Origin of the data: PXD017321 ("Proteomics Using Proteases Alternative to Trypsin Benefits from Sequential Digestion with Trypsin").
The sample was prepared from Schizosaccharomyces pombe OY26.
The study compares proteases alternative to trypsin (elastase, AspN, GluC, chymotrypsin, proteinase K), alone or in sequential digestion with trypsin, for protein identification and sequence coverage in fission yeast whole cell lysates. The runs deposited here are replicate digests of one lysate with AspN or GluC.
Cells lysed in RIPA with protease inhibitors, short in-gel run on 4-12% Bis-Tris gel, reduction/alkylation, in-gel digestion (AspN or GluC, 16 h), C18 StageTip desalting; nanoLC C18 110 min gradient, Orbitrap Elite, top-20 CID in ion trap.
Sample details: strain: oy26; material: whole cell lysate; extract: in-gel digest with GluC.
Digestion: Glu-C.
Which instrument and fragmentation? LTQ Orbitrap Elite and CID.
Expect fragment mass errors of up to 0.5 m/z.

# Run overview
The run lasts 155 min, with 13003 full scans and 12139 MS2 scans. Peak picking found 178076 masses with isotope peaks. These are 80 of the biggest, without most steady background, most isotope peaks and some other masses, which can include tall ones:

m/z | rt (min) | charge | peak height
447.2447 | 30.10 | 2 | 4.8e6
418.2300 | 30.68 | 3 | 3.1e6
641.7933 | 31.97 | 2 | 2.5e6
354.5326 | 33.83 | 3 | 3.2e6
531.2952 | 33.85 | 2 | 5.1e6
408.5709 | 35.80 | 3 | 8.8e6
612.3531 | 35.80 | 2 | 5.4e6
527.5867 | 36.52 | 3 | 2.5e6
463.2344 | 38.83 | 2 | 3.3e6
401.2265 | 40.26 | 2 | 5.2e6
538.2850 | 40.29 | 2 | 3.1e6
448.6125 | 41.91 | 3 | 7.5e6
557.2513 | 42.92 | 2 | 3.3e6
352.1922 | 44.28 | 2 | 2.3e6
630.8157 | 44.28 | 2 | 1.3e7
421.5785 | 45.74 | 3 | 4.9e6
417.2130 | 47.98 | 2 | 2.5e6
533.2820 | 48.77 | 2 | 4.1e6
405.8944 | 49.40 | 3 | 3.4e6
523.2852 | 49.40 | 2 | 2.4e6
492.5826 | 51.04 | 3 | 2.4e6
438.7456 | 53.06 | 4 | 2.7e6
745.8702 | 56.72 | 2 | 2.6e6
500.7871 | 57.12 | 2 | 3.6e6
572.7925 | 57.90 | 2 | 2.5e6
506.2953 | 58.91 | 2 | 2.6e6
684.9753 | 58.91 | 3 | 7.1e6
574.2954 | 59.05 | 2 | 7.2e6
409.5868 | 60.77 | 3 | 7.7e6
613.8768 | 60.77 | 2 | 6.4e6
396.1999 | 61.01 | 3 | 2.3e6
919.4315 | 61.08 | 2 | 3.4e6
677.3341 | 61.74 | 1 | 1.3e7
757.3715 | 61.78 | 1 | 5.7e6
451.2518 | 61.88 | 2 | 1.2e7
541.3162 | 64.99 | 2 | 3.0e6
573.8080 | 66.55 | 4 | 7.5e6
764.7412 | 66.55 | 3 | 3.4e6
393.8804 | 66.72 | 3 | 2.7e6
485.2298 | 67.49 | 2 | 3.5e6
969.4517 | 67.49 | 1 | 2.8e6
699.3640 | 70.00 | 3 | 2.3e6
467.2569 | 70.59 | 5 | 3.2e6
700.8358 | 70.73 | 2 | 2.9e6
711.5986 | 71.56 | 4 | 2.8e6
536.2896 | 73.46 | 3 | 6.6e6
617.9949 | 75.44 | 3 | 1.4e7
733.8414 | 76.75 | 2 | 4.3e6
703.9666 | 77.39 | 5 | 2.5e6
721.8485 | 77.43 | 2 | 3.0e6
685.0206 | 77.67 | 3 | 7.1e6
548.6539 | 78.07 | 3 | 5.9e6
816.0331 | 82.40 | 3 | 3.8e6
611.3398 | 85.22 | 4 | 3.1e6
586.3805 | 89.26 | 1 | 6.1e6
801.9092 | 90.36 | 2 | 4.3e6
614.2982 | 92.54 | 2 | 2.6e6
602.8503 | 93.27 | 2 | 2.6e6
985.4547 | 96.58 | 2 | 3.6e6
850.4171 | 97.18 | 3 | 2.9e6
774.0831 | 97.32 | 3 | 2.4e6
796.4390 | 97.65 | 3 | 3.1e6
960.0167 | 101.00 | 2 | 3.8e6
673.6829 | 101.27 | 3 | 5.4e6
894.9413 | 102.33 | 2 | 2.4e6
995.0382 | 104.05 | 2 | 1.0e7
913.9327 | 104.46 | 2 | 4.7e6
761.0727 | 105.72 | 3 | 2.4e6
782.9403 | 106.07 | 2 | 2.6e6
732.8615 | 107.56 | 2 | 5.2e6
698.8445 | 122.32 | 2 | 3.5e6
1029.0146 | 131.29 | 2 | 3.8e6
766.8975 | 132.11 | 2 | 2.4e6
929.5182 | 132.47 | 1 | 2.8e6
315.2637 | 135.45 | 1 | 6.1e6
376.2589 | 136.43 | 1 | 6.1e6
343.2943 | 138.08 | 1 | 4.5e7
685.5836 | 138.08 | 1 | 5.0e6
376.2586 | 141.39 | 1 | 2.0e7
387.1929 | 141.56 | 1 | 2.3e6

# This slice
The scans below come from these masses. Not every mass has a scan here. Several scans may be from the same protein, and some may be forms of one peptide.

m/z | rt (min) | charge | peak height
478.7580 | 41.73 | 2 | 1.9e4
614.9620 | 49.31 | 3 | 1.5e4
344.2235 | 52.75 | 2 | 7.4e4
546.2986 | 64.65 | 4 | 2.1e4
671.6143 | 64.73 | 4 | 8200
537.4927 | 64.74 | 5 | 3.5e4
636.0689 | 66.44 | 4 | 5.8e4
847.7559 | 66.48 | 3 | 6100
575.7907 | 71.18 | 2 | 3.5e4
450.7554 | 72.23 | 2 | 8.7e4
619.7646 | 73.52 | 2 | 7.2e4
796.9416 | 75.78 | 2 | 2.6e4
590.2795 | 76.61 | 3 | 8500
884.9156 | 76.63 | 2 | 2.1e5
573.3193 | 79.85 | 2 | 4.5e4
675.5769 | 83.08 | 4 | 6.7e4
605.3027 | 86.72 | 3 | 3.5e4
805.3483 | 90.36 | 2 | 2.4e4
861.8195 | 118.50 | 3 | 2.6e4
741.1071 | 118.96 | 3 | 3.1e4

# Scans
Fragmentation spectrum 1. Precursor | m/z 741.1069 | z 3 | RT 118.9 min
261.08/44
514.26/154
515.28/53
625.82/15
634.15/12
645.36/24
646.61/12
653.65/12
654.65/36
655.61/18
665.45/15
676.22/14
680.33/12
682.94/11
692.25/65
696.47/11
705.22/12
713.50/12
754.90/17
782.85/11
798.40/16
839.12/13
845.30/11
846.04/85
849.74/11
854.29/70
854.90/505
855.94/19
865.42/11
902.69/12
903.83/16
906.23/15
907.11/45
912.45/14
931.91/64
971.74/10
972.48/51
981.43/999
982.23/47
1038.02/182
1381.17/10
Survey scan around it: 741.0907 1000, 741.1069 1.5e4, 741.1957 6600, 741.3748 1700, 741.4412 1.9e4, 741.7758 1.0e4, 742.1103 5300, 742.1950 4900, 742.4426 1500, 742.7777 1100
Peptide: VSVLPLKLDVSDLKSIPGVIE (prob. 90%)
Protein: NADP-dependent 3-hydroxy acid dehydrogenase (SPAC521.03, Q9P7B4)
Peak labels: 981.43: b19^2, 854.90: b16^2, 1038.02: b20^2, 514.26: y5, 692.25: b20^3, 931.91: b18^2, 515.28: y5 isotope, 261.08: y2, 654.65: b19^3

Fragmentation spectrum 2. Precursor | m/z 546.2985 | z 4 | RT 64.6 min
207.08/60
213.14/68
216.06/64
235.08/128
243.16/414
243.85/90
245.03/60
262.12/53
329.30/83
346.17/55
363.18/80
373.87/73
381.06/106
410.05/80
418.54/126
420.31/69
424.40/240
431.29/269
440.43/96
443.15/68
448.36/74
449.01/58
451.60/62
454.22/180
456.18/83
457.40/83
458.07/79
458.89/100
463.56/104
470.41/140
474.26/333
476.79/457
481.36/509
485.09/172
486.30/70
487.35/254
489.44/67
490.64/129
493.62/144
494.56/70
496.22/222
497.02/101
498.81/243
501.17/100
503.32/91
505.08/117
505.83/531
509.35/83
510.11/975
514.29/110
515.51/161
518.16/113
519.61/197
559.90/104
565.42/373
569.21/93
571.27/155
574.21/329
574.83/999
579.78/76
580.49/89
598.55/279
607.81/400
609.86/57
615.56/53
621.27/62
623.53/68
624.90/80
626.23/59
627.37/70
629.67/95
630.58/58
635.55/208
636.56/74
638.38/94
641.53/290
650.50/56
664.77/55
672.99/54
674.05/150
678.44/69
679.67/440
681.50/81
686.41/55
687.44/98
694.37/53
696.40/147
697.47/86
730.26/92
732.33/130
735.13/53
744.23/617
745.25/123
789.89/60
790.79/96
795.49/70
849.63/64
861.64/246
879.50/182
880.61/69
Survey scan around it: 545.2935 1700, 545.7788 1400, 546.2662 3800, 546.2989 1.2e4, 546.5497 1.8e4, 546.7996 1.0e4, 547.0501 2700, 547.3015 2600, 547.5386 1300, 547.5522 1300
Peptide: RRGDYLGKTVQIVPHVTNE (prob. 99%)
Protein: CTP synthase (ura7, O42644)
Peak labels: 744.23: b13^2, 243.16: b4^2, 574.21: b10^2, 696.40: y6, 697.47: y6 isotope, 363.18: y3, 795.49: y7, 849.63: y15^2, 346.17: y3-NH3, 262.12: y2, 694.37: b12^2

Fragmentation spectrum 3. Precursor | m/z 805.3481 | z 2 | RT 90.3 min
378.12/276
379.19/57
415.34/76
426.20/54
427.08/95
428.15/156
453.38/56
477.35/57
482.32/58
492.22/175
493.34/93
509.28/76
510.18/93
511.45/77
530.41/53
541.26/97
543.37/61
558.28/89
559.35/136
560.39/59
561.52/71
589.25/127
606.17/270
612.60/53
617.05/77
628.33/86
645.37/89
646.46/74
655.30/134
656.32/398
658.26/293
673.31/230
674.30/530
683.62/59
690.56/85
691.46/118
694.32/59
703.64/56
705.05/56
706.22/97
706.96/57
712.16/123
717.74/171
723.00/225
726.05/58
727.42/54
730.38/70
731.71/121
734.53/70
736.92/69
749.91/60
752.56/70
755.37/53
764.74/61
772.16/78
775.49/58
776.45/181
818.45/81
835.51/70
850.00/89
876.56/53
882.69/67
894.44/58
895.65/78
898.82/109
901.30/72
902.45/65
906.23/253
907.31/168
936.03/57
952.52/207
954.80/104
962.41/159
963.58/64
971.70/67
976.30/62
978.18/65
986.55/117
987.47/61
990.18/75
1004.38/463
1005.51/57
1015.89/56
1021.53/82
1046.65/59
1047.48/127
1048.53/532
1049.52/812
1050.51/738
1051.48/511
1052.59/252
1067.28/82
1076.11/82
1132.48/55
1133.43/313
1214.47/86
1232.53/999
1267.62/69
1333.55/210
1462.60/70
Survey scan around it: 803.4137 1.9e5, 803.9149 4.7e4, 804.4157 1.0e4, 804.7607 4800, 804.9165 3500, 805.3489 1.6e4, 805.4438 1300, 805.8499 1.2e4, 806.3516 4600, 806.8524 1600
Peptide: SALADMNDSVEVTEE (prob. 99%)
Protein: CTP synthase (ura7, O42644)
Peak labels: 1232.53: b12, 1004.38: b10, 1133.43: b11, 378.12: y3, 606.17: y5, 1333.55: b13, 907.31: y8, 589.25: b6, 1214.47: b12-H2O, 1021.53: y9, 1462.60: b14, 379.19: y3 isotope, 1005.51: b10 isotope

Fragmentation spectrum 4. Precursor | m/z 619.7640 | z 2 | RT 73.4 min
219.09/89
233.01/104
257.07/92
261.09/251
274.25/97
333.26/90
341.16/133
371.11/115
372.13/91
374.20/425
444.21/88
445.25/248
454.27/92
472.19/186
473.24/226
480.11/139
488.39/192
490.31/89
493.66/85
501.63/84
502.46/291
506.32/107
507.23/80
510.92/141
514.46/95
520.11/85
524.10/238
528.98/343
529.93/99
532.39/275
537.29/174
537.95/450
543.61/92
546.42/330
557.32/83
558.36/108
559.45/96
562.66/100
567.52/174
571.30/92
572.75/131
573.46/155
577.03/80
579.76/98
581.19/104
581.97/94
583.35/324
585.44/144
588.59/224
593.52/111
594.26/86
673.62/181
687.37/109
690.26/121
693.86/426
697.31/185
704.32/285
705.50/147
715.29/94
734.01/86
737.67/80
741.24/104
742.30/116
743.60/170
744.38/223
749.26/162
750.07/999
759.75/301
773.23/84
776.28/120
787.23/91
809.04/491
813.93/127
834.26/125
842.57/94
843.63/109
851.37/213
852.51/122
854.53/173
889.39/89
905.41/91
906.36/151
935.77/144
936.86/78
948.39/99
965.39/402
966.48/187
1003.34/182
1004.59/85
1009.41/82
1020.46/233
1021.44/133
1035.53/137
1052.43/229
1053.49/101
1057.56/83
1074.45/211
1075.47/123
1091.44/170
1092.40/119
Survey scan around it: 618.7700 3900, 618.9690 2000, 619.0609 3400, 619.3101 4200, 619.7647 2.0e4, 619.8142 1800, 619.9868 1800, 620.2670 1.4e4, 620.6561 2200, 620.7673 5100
Peptide: WSNFSHFNAE (prob. 99%)
Protein: CTP synthase (ura7, O42644)
Peak labels: 965.39: y8, 546.42: b9^2, 704.32: y6, 1020.46: b8, 1052.43: y9, 851.37: y7, 1074.45: b9-NH3, 966.48: y8 isotope, 1091.44: b9, 906.36: b7, 705.50: y6 isotope, 1021.44: b8 isotope, 1075.47: b9-NH3 isotope, 852.51: y7 isotope, 1092.40: b9 isotope, 742.30: b6-NH3, 371.11: b3-NH3, 1053.49: y9 isotope, 948.39: y8-NH3, 274.25: b2, 333.26: y3, 219.09: y2, 889.39: b7-NH3

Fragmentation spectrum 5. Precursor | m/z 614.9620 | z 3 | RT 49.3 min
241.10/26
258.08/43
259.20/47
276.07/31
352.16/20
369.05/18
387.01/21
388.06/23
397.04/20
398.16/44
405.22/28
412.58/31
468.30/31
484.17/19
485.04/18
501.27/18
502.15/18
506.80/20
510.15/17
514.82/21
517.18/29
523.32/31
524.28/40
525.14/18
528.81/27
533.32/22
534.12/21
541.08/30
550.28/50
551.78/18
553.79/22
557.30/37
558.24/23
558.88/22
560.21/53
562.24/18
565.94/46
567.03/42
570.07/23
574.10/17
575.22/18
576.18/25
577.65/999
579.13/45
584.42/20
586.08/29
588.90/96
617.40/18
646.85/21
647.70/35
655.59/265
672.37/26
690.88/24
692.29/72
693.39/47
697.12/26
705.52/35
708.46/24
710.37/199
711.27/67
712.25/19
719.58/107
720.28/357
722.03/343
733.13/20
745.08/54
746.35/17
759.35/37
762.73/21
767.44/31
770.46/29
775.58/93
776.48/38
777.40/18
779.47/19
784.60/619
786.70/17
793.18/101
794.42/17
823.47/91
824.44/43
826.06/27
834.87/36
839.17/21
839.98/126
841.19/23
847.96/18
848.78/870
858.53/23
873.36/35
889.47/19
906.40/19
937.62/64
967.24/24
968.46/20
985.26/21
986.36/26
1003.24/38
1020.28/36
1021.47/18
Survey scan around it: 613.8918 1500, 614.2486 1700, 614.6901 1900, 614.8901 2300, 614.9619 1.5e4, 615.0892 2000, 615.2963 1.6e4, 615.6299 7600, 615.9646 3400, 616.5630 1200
Peptide: SAIHTTVINKEDEEQE (prob. 99%)
Protein: DNA-directed RNA polymerase III subunit rpc4 (rpc53, O74857)
Peak labels: 848.78: b15^2, 784.60: b14^2, 720.28: b13^2, 655.59: b12^2, 710.37: b7, 588.90: b11-H2O^2, 775.58: b14-H2O^2, 823.47: b8, 711.27: b7 isotope, 937.62: b9, 824.44: b8 isotope, 276.07: y2, 405.22: y3

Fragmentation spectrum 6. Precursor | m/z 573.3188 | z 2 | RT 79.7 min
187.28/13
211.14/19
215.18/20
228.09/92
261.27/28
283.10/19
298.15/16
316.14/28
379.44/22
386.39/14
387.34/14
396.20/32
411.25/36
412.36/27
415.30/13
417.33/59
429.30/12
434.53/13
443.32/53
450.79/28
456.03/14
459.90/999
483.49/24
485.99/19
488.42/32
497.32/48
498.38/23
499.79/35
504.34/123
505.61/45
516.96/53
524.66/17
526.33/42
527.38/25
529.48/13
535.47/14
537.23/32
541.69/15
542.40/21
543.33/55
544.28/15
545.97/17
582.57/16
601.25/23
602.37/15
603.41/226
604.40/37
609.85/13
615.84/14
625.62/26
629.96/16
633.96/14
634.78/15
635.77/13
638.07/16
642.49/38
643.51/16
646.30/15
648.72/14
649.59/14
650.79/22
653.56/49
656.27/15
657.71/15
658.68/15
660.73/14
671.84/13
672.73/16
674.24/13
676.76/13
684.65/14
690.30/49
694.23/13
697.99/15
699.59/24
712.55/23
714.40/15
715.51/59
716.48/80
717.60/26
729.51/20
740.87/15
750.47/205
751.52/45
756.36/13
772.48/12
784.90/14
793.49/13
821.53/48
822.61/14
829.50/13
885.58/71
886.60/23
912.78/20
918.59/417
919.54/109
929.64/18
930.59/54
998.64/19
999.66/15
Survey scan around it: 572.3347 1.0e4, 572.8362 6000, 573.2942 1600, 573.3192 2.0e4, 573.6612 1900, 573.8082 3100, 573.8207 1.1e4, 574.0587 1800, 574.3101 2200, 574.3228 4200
Peptide: INPAFVSRLE (prob. 99%)
Protein: CTP synthase (ura7, O42644)
Peak labels: 459.90: y8^2, 918.59: y8, 603.41: y5, 750.47: y6, 504.34: y4, 919.54: y8 isotope, 228.09: b2, 885.58: b8, 417.33: y3, 543.33: b5, 516.96: y9^2, 821.53: y7, 751.52: y6 isotope, 526.33: b5-NH3, 642.49: b6, 604.40: y5 isotope, 411.25: y7^2, 396.20: b4, 261.27: y2, 886.60: b8 isotope, 729.51: b7, 643.51: b6 isotope, 544.28: b5 isotope, 822.61: y7 isotope

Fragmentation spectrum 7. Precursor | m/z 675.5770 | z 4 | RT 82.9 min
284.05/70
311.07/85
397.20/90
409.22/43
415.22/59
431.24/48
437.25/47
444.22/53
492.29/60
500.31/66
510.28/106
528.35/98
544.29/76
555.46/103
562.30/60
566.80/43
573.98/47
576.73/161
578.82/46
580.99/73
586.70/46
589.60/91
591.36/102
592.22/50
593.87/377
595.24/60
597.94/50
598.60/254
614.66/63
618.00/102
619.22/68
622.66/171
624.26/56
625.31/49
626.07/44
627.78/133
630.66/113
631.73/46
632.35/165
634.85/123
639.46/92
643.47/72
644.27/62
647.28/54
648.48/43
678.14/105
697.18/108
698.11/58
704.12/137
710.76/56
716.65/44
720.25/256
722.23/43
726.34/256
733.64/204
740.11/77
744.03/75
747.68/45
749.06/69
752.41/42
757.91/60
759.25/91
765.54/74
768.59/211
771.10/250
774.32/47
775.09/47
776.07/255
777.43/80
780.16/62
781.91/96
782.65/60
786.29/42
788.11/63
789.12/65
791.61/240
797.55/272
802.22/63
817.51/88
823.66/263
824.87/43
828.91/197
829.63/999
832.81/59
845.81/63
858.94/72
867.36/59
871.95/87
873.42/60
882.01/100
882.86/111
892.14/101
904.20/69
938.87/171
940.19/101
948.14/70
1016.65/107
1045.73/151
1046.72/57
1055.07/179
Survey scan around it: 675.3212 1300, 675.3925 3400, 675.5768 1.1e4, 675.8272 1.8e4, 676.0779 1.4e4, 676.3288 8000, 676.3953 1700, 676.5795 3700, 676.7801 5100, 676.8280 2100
Peptide: not identified

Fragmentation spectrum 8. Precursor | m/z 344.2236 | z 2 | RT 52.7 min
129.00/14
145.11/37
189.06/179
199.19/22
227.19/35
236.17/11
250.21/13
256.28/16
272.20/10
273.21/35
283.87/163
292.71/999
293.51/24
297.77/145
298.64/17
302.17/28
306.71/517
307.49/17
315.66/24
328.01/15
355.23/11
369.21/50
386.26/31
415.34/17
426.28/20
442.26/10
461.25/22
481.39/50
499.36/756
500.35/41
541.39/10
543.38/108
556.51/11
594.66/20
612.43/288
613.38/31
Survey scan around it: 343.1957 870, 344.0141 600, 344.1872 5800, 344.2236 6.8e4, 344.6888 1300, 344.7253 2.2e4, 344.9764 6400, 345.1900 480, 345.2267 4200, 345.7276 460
Peptide: GSKIIIG (prob. 99%)
Protein: Cytochrome b-c1 complex subunit Rieske, mitochondrial (rip1, Q09154)
Peak labels: 499.36: b5, 306.71: b6^2 or y6-H2O^2, 612.43: b6, 189.06: y2, 297.77: b6-H2O^2, 543.38: y5, 481.39: b5-H2O, 369.21: b4-NH3, 500.35: b5 isotope, 145.11: b2, 273.21: b3, 386.26: b4, 302.17: y3, 315.66: y6^2

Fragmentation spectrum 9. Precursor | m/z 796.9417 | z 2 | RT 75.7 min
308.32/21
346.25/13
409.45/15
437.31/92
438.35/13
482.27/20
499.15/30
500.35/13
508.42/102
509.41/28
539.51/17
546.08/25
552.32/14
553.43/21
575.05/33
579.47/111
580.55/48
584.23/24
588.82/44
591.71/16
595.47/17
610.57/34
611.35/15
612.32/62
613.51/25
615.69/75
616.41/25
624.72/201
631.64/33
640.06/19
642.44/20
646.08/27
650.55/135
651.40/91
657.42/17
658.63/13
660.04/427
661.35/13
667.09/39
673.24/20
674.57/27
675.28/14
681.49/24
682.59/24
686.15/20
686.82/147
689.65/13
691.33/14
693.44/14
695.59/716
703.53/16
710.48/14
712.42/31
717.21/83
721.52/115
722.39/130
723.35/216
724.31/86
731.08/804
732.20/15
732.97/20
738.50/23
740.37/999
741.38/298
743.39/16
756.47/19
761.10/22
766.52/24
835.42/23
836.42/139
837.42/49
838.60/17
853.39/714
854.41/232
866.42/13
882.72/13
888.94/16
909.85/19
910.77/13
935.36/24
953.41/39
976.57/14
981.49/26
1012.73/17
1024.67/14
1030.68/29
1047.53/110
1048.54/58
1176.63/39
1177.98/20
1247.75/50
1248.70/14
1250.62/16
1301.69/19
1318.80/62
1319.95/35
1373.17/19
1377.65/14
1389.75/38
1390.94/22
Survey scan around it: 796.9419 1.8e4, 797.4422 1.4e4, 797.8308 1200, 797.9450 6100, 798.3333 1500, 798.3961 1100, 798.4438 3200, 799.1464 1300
Peptide: QITRIQPPIEAAAAN (prob. 99%)
Protein: Probable acyl-CoA desaturase (SPCC1281.06c, O94523)
Peak labels: 740.37: b6, 731.08: b14^2, 695.59: b13^2, 853.39: y9, 660.04: b12^2, 741.38: b6 isotope, 854.41: y9 isotope, 723.35: b6-NH3, 836.42: y9-NH3, 722.39: b6-H2O, 1047.53: b9, 724.31: b6-NH3 isotope, 1318.80: b12, 612.32: b5, 1048.54: b9 isotope, 1247.75: b11, 837.42: b7, 1176.63: b10, 1389.75: b13, 1319.95: b12 isotope, 712.42: a6, 499.15: b4, 1030.68: b9-NH3, 981.49: y10, 613.51: b5 isotope, 546.08: y6, 835.42: y9-H2O, 1390.94: b13 isotope, 732.97: y14^2, 482.27: b4-NH3, 838.60: b7 isotope, 1248.70: b11 isotope

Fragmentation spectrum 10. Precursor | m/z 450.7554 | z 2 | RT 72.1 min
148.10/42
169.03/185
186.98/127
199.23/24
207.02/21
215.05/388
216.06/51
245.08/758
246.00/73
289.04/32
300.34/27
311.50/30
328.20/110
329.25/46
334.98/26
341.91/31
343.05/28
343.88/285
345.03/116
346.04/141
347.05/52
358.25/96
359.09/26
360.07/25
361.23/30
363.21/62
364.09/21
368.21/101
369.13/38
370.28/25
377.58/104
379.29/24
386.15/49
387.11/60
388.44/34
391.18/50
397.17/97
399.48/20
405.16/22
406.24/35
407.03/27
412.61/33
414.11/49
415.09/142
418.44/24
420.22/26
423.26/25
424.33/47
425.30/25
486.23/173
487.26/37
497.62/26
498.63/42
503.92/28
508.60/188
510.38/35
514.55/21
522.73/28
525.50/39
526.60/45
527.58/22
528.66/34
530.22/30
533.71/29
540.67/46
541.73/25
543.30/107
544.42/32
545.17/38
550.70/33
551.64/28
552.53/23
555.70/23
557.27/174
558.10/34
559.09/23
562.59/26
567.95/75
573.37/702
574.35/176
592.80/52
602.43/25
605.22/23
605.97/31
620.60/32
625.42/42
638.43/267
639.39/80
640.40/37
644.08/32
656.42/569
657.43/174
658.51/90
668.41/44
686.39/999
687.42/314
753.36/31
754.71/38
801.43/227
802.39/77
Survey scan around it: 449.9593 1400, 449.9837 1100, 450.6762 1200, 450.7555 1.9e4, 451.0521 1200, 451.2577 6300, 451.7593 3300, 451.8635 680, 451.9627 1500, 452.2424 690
Peptide: VDLSKIPE (prob. 99%)
Protein: Cytochrome b-c1 complex subunit Rieske, mitochondrial (rip1, Q09154)
Peak labels: 686.39: y6, 245.08: y2, 573.37: y5, 656.42: b6, 215.05: b2, 687.42: y6 isotope, 343.88: y6^2, 638.43: b6-H2O, 801.43: y7, 574.35: y5 isotope, 657.43: b6 isotope, 486.23: y4, 415.09: b4, 186.98: a2, 328.20: b3, 543.30: b5, 397.17: b4-H2O, 358.25: y3, 802.39: y7 isotope, 668.41: y6-H2O, 148.10: y1, 487.26: y4 isotope, 544.42: b5 isotope, 753.36: b7, 359.09: y3 isotope

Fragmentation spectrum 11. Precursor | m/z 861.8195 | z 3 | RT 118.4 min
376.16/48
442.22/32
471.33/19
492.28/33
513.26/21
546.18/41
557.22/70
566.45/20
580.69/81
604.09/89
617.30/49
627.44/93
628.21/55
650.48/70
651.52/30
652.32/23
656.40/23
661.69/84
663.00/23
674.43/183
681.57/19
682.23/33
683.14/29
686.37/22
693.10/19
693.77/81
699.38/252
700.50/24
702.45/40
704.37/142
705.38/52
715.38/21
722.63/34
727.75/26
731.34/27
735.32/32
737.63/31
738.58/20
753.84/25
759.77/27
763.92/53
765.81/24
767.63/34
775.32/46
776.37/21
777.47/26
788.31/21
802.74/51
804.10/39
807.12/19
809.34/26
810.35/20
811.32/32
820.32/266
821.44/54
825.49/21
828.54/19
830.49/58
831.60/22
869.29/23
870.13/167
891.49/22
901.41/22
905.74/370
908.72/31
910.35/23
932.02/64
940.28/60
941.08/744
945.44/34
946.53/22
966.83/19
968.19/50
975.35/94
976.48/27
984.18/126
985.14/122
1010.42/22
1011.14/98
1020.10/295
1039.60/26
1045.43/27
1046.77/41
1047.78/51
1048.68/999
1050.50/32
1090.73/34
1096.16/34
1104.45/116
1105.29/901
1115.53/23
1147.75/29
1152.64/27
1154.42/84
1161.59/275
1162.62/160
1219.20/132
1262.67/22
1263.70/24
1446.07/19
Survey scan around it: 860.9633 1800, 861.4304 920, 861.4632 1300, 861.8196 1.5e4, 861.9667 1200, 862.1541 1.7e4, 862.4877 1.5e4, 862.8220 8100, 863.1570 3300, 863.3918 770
Peptide: YLSKPLKPSPPIFGLVAASAGLLDE (prob. 99%)
Protein: CTP synthase (ura7, O42644)
Peak labels: 1161.59: b23^2, 820.32: b15^2, 699.38: b21^3, 674.43: a6 or b20-H2O^3, 704.37: y7, 984.18: b19^2, 1104.45: b22^2, 975.35: b19-H2O^2, 627.44: b18^3, 604.09: b17^3, 661.69: b12^2, 1154.42: y23^2, 830.49: b7, 705.38: y7 isotope, 617.30: y6, 376.16: y3, 775.32: y8, 546.18: y5, 1046.77: y21^2, 702.45: b6, 945.44: y10, 492.28: b4, 1115.53: y12, 946.53: y10 isotope, 686.37: y7-H2O, 1262.67: y13, 831.60: b7 isotope, 776.37: y8 isotope

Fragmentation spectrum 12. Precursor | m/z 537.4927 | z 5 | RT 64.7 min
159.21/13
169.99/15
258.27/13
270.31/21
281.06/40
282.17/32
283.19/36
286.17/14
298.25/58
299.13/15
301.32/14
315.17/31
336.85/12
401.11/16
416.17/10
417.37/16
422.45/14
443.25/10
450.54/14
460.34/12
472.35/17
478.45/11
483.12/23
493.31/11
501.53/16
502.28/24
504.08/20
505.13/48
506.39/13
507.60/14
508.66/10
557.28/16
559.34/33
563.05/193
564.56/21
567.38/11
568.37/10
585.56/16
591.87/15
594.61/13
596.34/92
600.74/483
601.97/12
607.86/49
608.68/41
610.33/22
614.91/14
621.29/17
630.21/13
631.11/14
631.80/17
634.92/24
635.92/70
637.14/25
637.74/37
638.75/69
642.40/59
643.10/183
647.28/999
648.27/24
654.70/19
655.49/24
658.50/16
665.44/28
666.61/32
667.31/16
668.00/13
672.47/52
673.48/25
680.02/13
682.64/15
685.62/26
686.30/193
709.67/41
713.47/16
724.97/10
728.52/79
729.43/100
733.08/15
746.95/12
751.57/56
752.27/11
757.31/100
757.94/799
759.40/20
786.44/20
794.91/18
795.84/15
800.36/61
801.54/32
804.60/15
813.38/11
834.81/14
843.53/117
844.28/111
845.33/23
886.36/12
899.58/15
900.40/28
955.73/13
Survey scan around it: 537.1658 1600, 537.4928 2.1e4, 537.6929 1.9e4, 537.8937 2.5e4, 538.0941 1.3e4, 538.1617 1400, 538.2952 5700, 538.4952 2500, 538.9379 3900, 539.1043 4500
Peptide: VWKSGAGAQLPMKDTQGQKIVRVGE (prob. 99%)
Protein: Probable acyl-CoA desaturase (SPCC1281.06c, O94523)
Peak labels: 600.74: y16^3, 563.05: y15^3, 686.30: b7, 643.10: y17^3, 843.53: y15^2, 757.31: b8, 729.43: y13^2, 672.47: y6, 559.34: y5, 673.48: y6 isotope, 483.12: b4-H2O

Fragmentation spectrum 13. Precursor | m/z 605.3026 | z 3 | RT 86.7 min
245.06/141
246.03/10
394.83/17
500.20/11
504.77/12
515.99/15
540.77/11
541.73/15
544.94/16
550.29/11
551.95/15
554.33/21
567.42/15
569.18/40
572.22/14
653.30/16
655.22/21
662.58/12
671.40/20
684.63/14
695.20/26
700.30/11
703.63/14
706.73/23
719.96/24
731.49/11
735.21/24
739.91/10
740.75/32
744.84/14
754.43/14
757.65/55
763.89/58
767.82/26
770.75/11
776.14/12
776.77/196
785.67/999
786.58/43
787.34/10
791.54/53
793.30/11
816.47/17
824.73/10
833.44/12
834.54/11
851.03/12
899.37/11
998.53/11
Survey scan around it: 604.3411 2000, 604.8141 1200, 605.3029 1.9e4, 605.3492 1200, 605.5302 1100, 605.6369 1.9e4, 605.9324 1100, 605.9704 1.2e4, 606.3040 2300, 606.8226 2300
Peptide: MNRLGMIVDLSHTTPE (prob. 99%)
Protein: Uncharacterized dipeptidase C3A11.10c (SPAC3A11.10c, O14124)
Peak labels: 785.67: b14^2, 245.06: y2, 735.21: b13^2, 706.73: y13^2, 554.33: b5-H2O, 671.40: y6

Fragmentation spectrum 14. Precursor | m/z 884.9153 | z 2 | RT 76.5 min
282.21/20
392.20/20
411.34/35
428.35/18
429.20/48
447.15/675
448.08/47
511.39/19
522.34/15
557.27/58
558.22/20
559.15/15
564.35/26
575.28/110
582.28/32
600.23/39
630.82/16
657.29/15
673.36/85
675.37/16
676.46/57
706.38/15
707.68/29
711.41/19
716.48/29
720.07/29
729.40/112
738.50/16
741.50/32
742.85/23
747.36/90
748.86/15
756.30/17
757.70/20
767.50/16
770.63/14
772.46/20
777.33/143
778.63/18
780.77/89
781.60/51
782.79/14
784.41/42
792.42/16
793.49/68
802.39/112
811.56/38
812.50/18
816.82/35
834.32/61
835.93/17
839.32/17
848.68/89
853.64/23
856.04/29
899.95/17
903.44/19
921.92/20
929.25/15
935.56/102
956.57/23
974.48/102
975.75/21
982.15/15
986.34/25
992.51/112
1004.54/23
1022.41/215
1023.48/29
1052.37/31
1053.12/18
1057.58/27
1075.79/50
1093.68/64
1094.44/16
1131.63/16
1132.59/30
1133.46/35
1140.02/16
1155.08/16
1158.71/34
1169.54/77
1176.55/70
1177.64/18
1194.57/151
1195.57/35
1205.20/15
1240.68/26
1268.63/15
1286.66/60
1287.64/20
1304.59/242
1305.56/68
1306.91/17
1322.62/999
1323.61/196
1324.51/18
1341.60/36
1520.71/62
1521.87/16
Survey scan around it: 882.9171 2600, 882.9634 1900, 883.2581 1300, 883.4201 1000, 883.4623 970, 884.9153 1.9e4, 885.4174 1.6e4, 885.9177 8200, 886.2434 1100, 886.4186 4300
Peptide: TAPSATAFSSATTQPTTE (prob. 99%)
Protein: Probable acyl-CoA desaturase (SPCC1281.06c, O94523)
Peak labels: 1322.62: b14, 447.15: y4, 1304.59: b14-H2O, 1022.41: y10, 1194.57: b13, 777.33: y7, 992.51: b11, 729.40: b8-H2O, 575.28: y5, 974.48: b11-H2O, 935.56: y9, 747.36: b8, 1169.54: y11, 1176.55: b13-H2O, 1520.71: b16, 834.32: b9, 557.27: y5-H2O, 676.46: y6, 429.20: y4-H2O, 448.08: y4 isotope, 600.23: b7, 1341.60: y13, 1195.57: b13 isotope, 582.28: b7-H2O, 1023.48: y10 isotope, 1240.68: y12, 1004.54: y10-H2O, 1177.64: b13-H2O isotope, 1521.87: b16 isotope

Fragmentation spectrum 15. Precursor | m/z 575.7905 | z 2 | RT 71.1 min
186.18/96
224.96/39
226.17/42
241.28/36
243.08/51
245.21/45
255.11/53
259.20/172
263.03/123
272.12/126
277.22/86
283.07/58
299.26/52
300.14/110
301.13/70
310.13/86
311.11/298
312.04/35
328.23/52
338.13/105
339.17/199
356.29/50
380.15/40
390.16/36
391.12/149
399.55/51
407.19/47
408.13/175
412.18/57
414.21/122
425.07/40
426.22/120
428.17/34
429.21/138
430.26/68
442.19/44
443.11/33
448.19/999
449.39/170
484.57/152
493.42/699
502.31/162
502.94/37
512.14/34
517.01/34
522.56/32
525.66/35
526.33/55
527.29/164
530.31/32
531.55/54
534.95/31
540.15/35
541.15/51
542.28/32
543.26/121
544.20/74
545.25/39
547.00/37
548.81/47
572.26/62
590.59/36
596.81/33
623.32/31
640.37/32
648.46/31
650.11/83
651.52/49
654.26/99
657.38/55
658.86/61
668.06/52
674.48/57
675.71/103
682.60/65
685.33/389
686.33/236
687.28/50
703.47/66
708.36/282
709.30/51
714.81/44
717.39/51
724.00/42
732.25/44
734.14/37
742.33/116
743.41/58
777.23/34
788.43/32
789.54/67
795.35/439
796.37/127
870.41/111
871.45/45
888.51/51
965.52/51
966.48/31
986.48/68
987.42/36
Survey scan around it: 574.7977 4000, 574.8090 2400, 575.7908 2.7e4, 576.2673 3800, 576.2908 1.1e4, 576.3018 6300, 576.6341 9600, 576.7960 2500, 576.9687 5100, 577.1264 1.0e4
Peptide: QGGISFIGKDE (prob. 99%)
Protein: CTP synthase (ura7, O42644)
Peak labels: 448.19: y4, 493.42: b10-H2O^2, 795.35: y7, 685.33: b7-H2O, 708.36: y6, 339.17: b4-NH3, 449.39: y4 isotope, 502.31: b10^2, 391.12: y3, 796.37: y7 isotope, 272.12: y5-H2O^2, 263.03: y2, 543.26: y5-H2O, 426.22: b5-NH3, 742.33: b8-H2O, 870.41: b9-H2O, 338.13: b4-H2O, 186.18: b2, 986.48: b10-NH3, 572.26: b6-H2O, 328.23: a4, 243.08: b3, 709.30: y6 isotope, 965.52: y9, 888.51: b9, 987.42: b10-NH3 isotope, 966.48: y9 isotope

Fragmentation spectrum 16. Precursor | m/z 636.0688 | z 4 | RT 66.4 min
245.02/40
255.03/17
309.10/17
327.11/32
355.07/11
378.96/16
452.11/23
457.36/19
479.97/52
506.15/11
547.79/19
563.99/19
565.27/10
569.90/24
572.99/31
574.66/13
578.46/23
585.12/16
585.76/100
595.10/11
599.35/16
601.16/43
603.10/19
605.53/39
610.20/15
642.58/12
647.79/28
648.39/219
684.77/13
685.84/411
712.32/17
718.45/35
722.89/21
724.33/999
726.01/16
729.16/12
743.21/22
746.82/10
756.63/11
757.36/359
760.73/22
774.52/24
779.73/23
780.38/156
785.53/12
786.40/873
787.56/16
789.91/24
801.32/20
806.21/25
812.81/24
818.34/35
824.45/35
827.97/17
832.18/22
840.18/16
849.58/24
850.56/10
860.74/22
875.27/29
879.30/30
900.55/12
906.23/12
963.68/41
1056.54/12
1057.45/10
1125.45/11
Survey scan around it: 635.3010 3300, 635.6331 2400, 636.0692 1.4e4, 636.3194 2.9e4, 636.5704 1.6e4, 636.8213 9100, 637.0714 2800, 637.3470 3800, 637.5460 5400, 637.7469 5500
Peptide: ANSVDISTLRDPQADSDRVQKPE (prob. 95%)
Protein: Cytochrome b-c1 complex subunit Rieske, mitochondrial (rip1, Q09154)
Peak labels: 724.33: y19^3, 786.40: y21^3, 685.84: y12^2 or y18^3, 757.36: y20^3, 648.39: y17^3 or b18^3, 780.38: y21-H2O^3, 585.76: y15^3, 479.97: y8^2, 572.99: y10^2

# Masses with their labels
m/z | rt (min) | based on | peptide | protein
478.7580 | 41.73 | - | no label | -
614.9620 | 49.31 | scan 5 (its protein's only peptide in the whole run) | SAIHTTVINKEDEEQE | rpc53 (rests on one peptide)
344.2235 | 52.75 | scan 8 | GSKIIIG | rip1
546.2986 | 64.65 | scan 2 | RRGDYLGKTVQIVPHVTNE | ura7
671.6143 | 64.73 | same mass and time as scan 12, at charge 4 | VWKSGAGAQLPMKDTQGQKIVRVGE | SPCC1281.06c
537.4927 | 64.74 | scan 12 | VWKSGAGAQLPMKDTQGQKIVRVGE | SPCC1281.06c
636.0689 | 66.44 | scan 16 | ANSVDISTLRDPQADSDRVQKPE | rip1
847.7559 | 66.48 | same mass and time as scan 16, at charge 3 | ANSVDISTLRDPQADSDRVQKPE | rip1
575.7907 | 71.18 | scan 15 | QGGISFIGKDE | ura7
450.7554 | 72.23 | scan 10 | VDLSKIPE | rip1
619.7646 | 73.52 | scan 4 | WSNFSHFNAE | ura7
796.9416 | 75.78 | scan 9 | QITRIQPPIEAAAAN | SPCC1281.06c
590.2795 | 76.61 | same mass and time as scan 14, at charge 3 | TAPSATAFSSATTQPTTE | SPCC1281.06c
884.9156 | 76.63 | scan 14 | TAPSATAFSSATTQPTTE | SPCC1281.06c
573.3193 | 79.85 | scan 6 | INPAFVSRLE | ura7
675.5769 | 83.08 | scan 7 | no label | -
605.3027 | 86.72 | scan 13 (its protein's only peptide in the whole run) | MNRLGMIVDLSHTTPE | SPAC3A11.10c (rests on one peptide)
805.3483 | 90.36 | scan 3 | SALADMNDSVEVTEE | ura7
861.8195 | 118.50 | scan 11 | YLSKPLKPSPPIFGLVAASAGLLDE | ura7
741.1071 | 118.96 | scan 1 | VSVLPLKLDVSDLKSIPGVIE | SPAC521.03

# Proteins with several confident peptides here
- Scans 2, 3, 4, 6, 11 and 15: 6 peptides of CTP synthase (ura7, O42644). These scans cover residues 102-120, 490-510, 535-559 and 569-593 of its 600 residues.
- Scans 8, 10 and 16: 3 peptides of Cytochrome b-c1 complex subunit Rieske, mitochondrial (rip1, Q09154). These scans cover residues 109-116, 142-164 and 222-228 of its 228 residues.
- Scans 9, 12 and 14: 3 peptides of Probable acyl-CoA desaturase (SPCC1281.06c, O94523). These scans cover residues 2-19 and 440-479 of its 479 residues.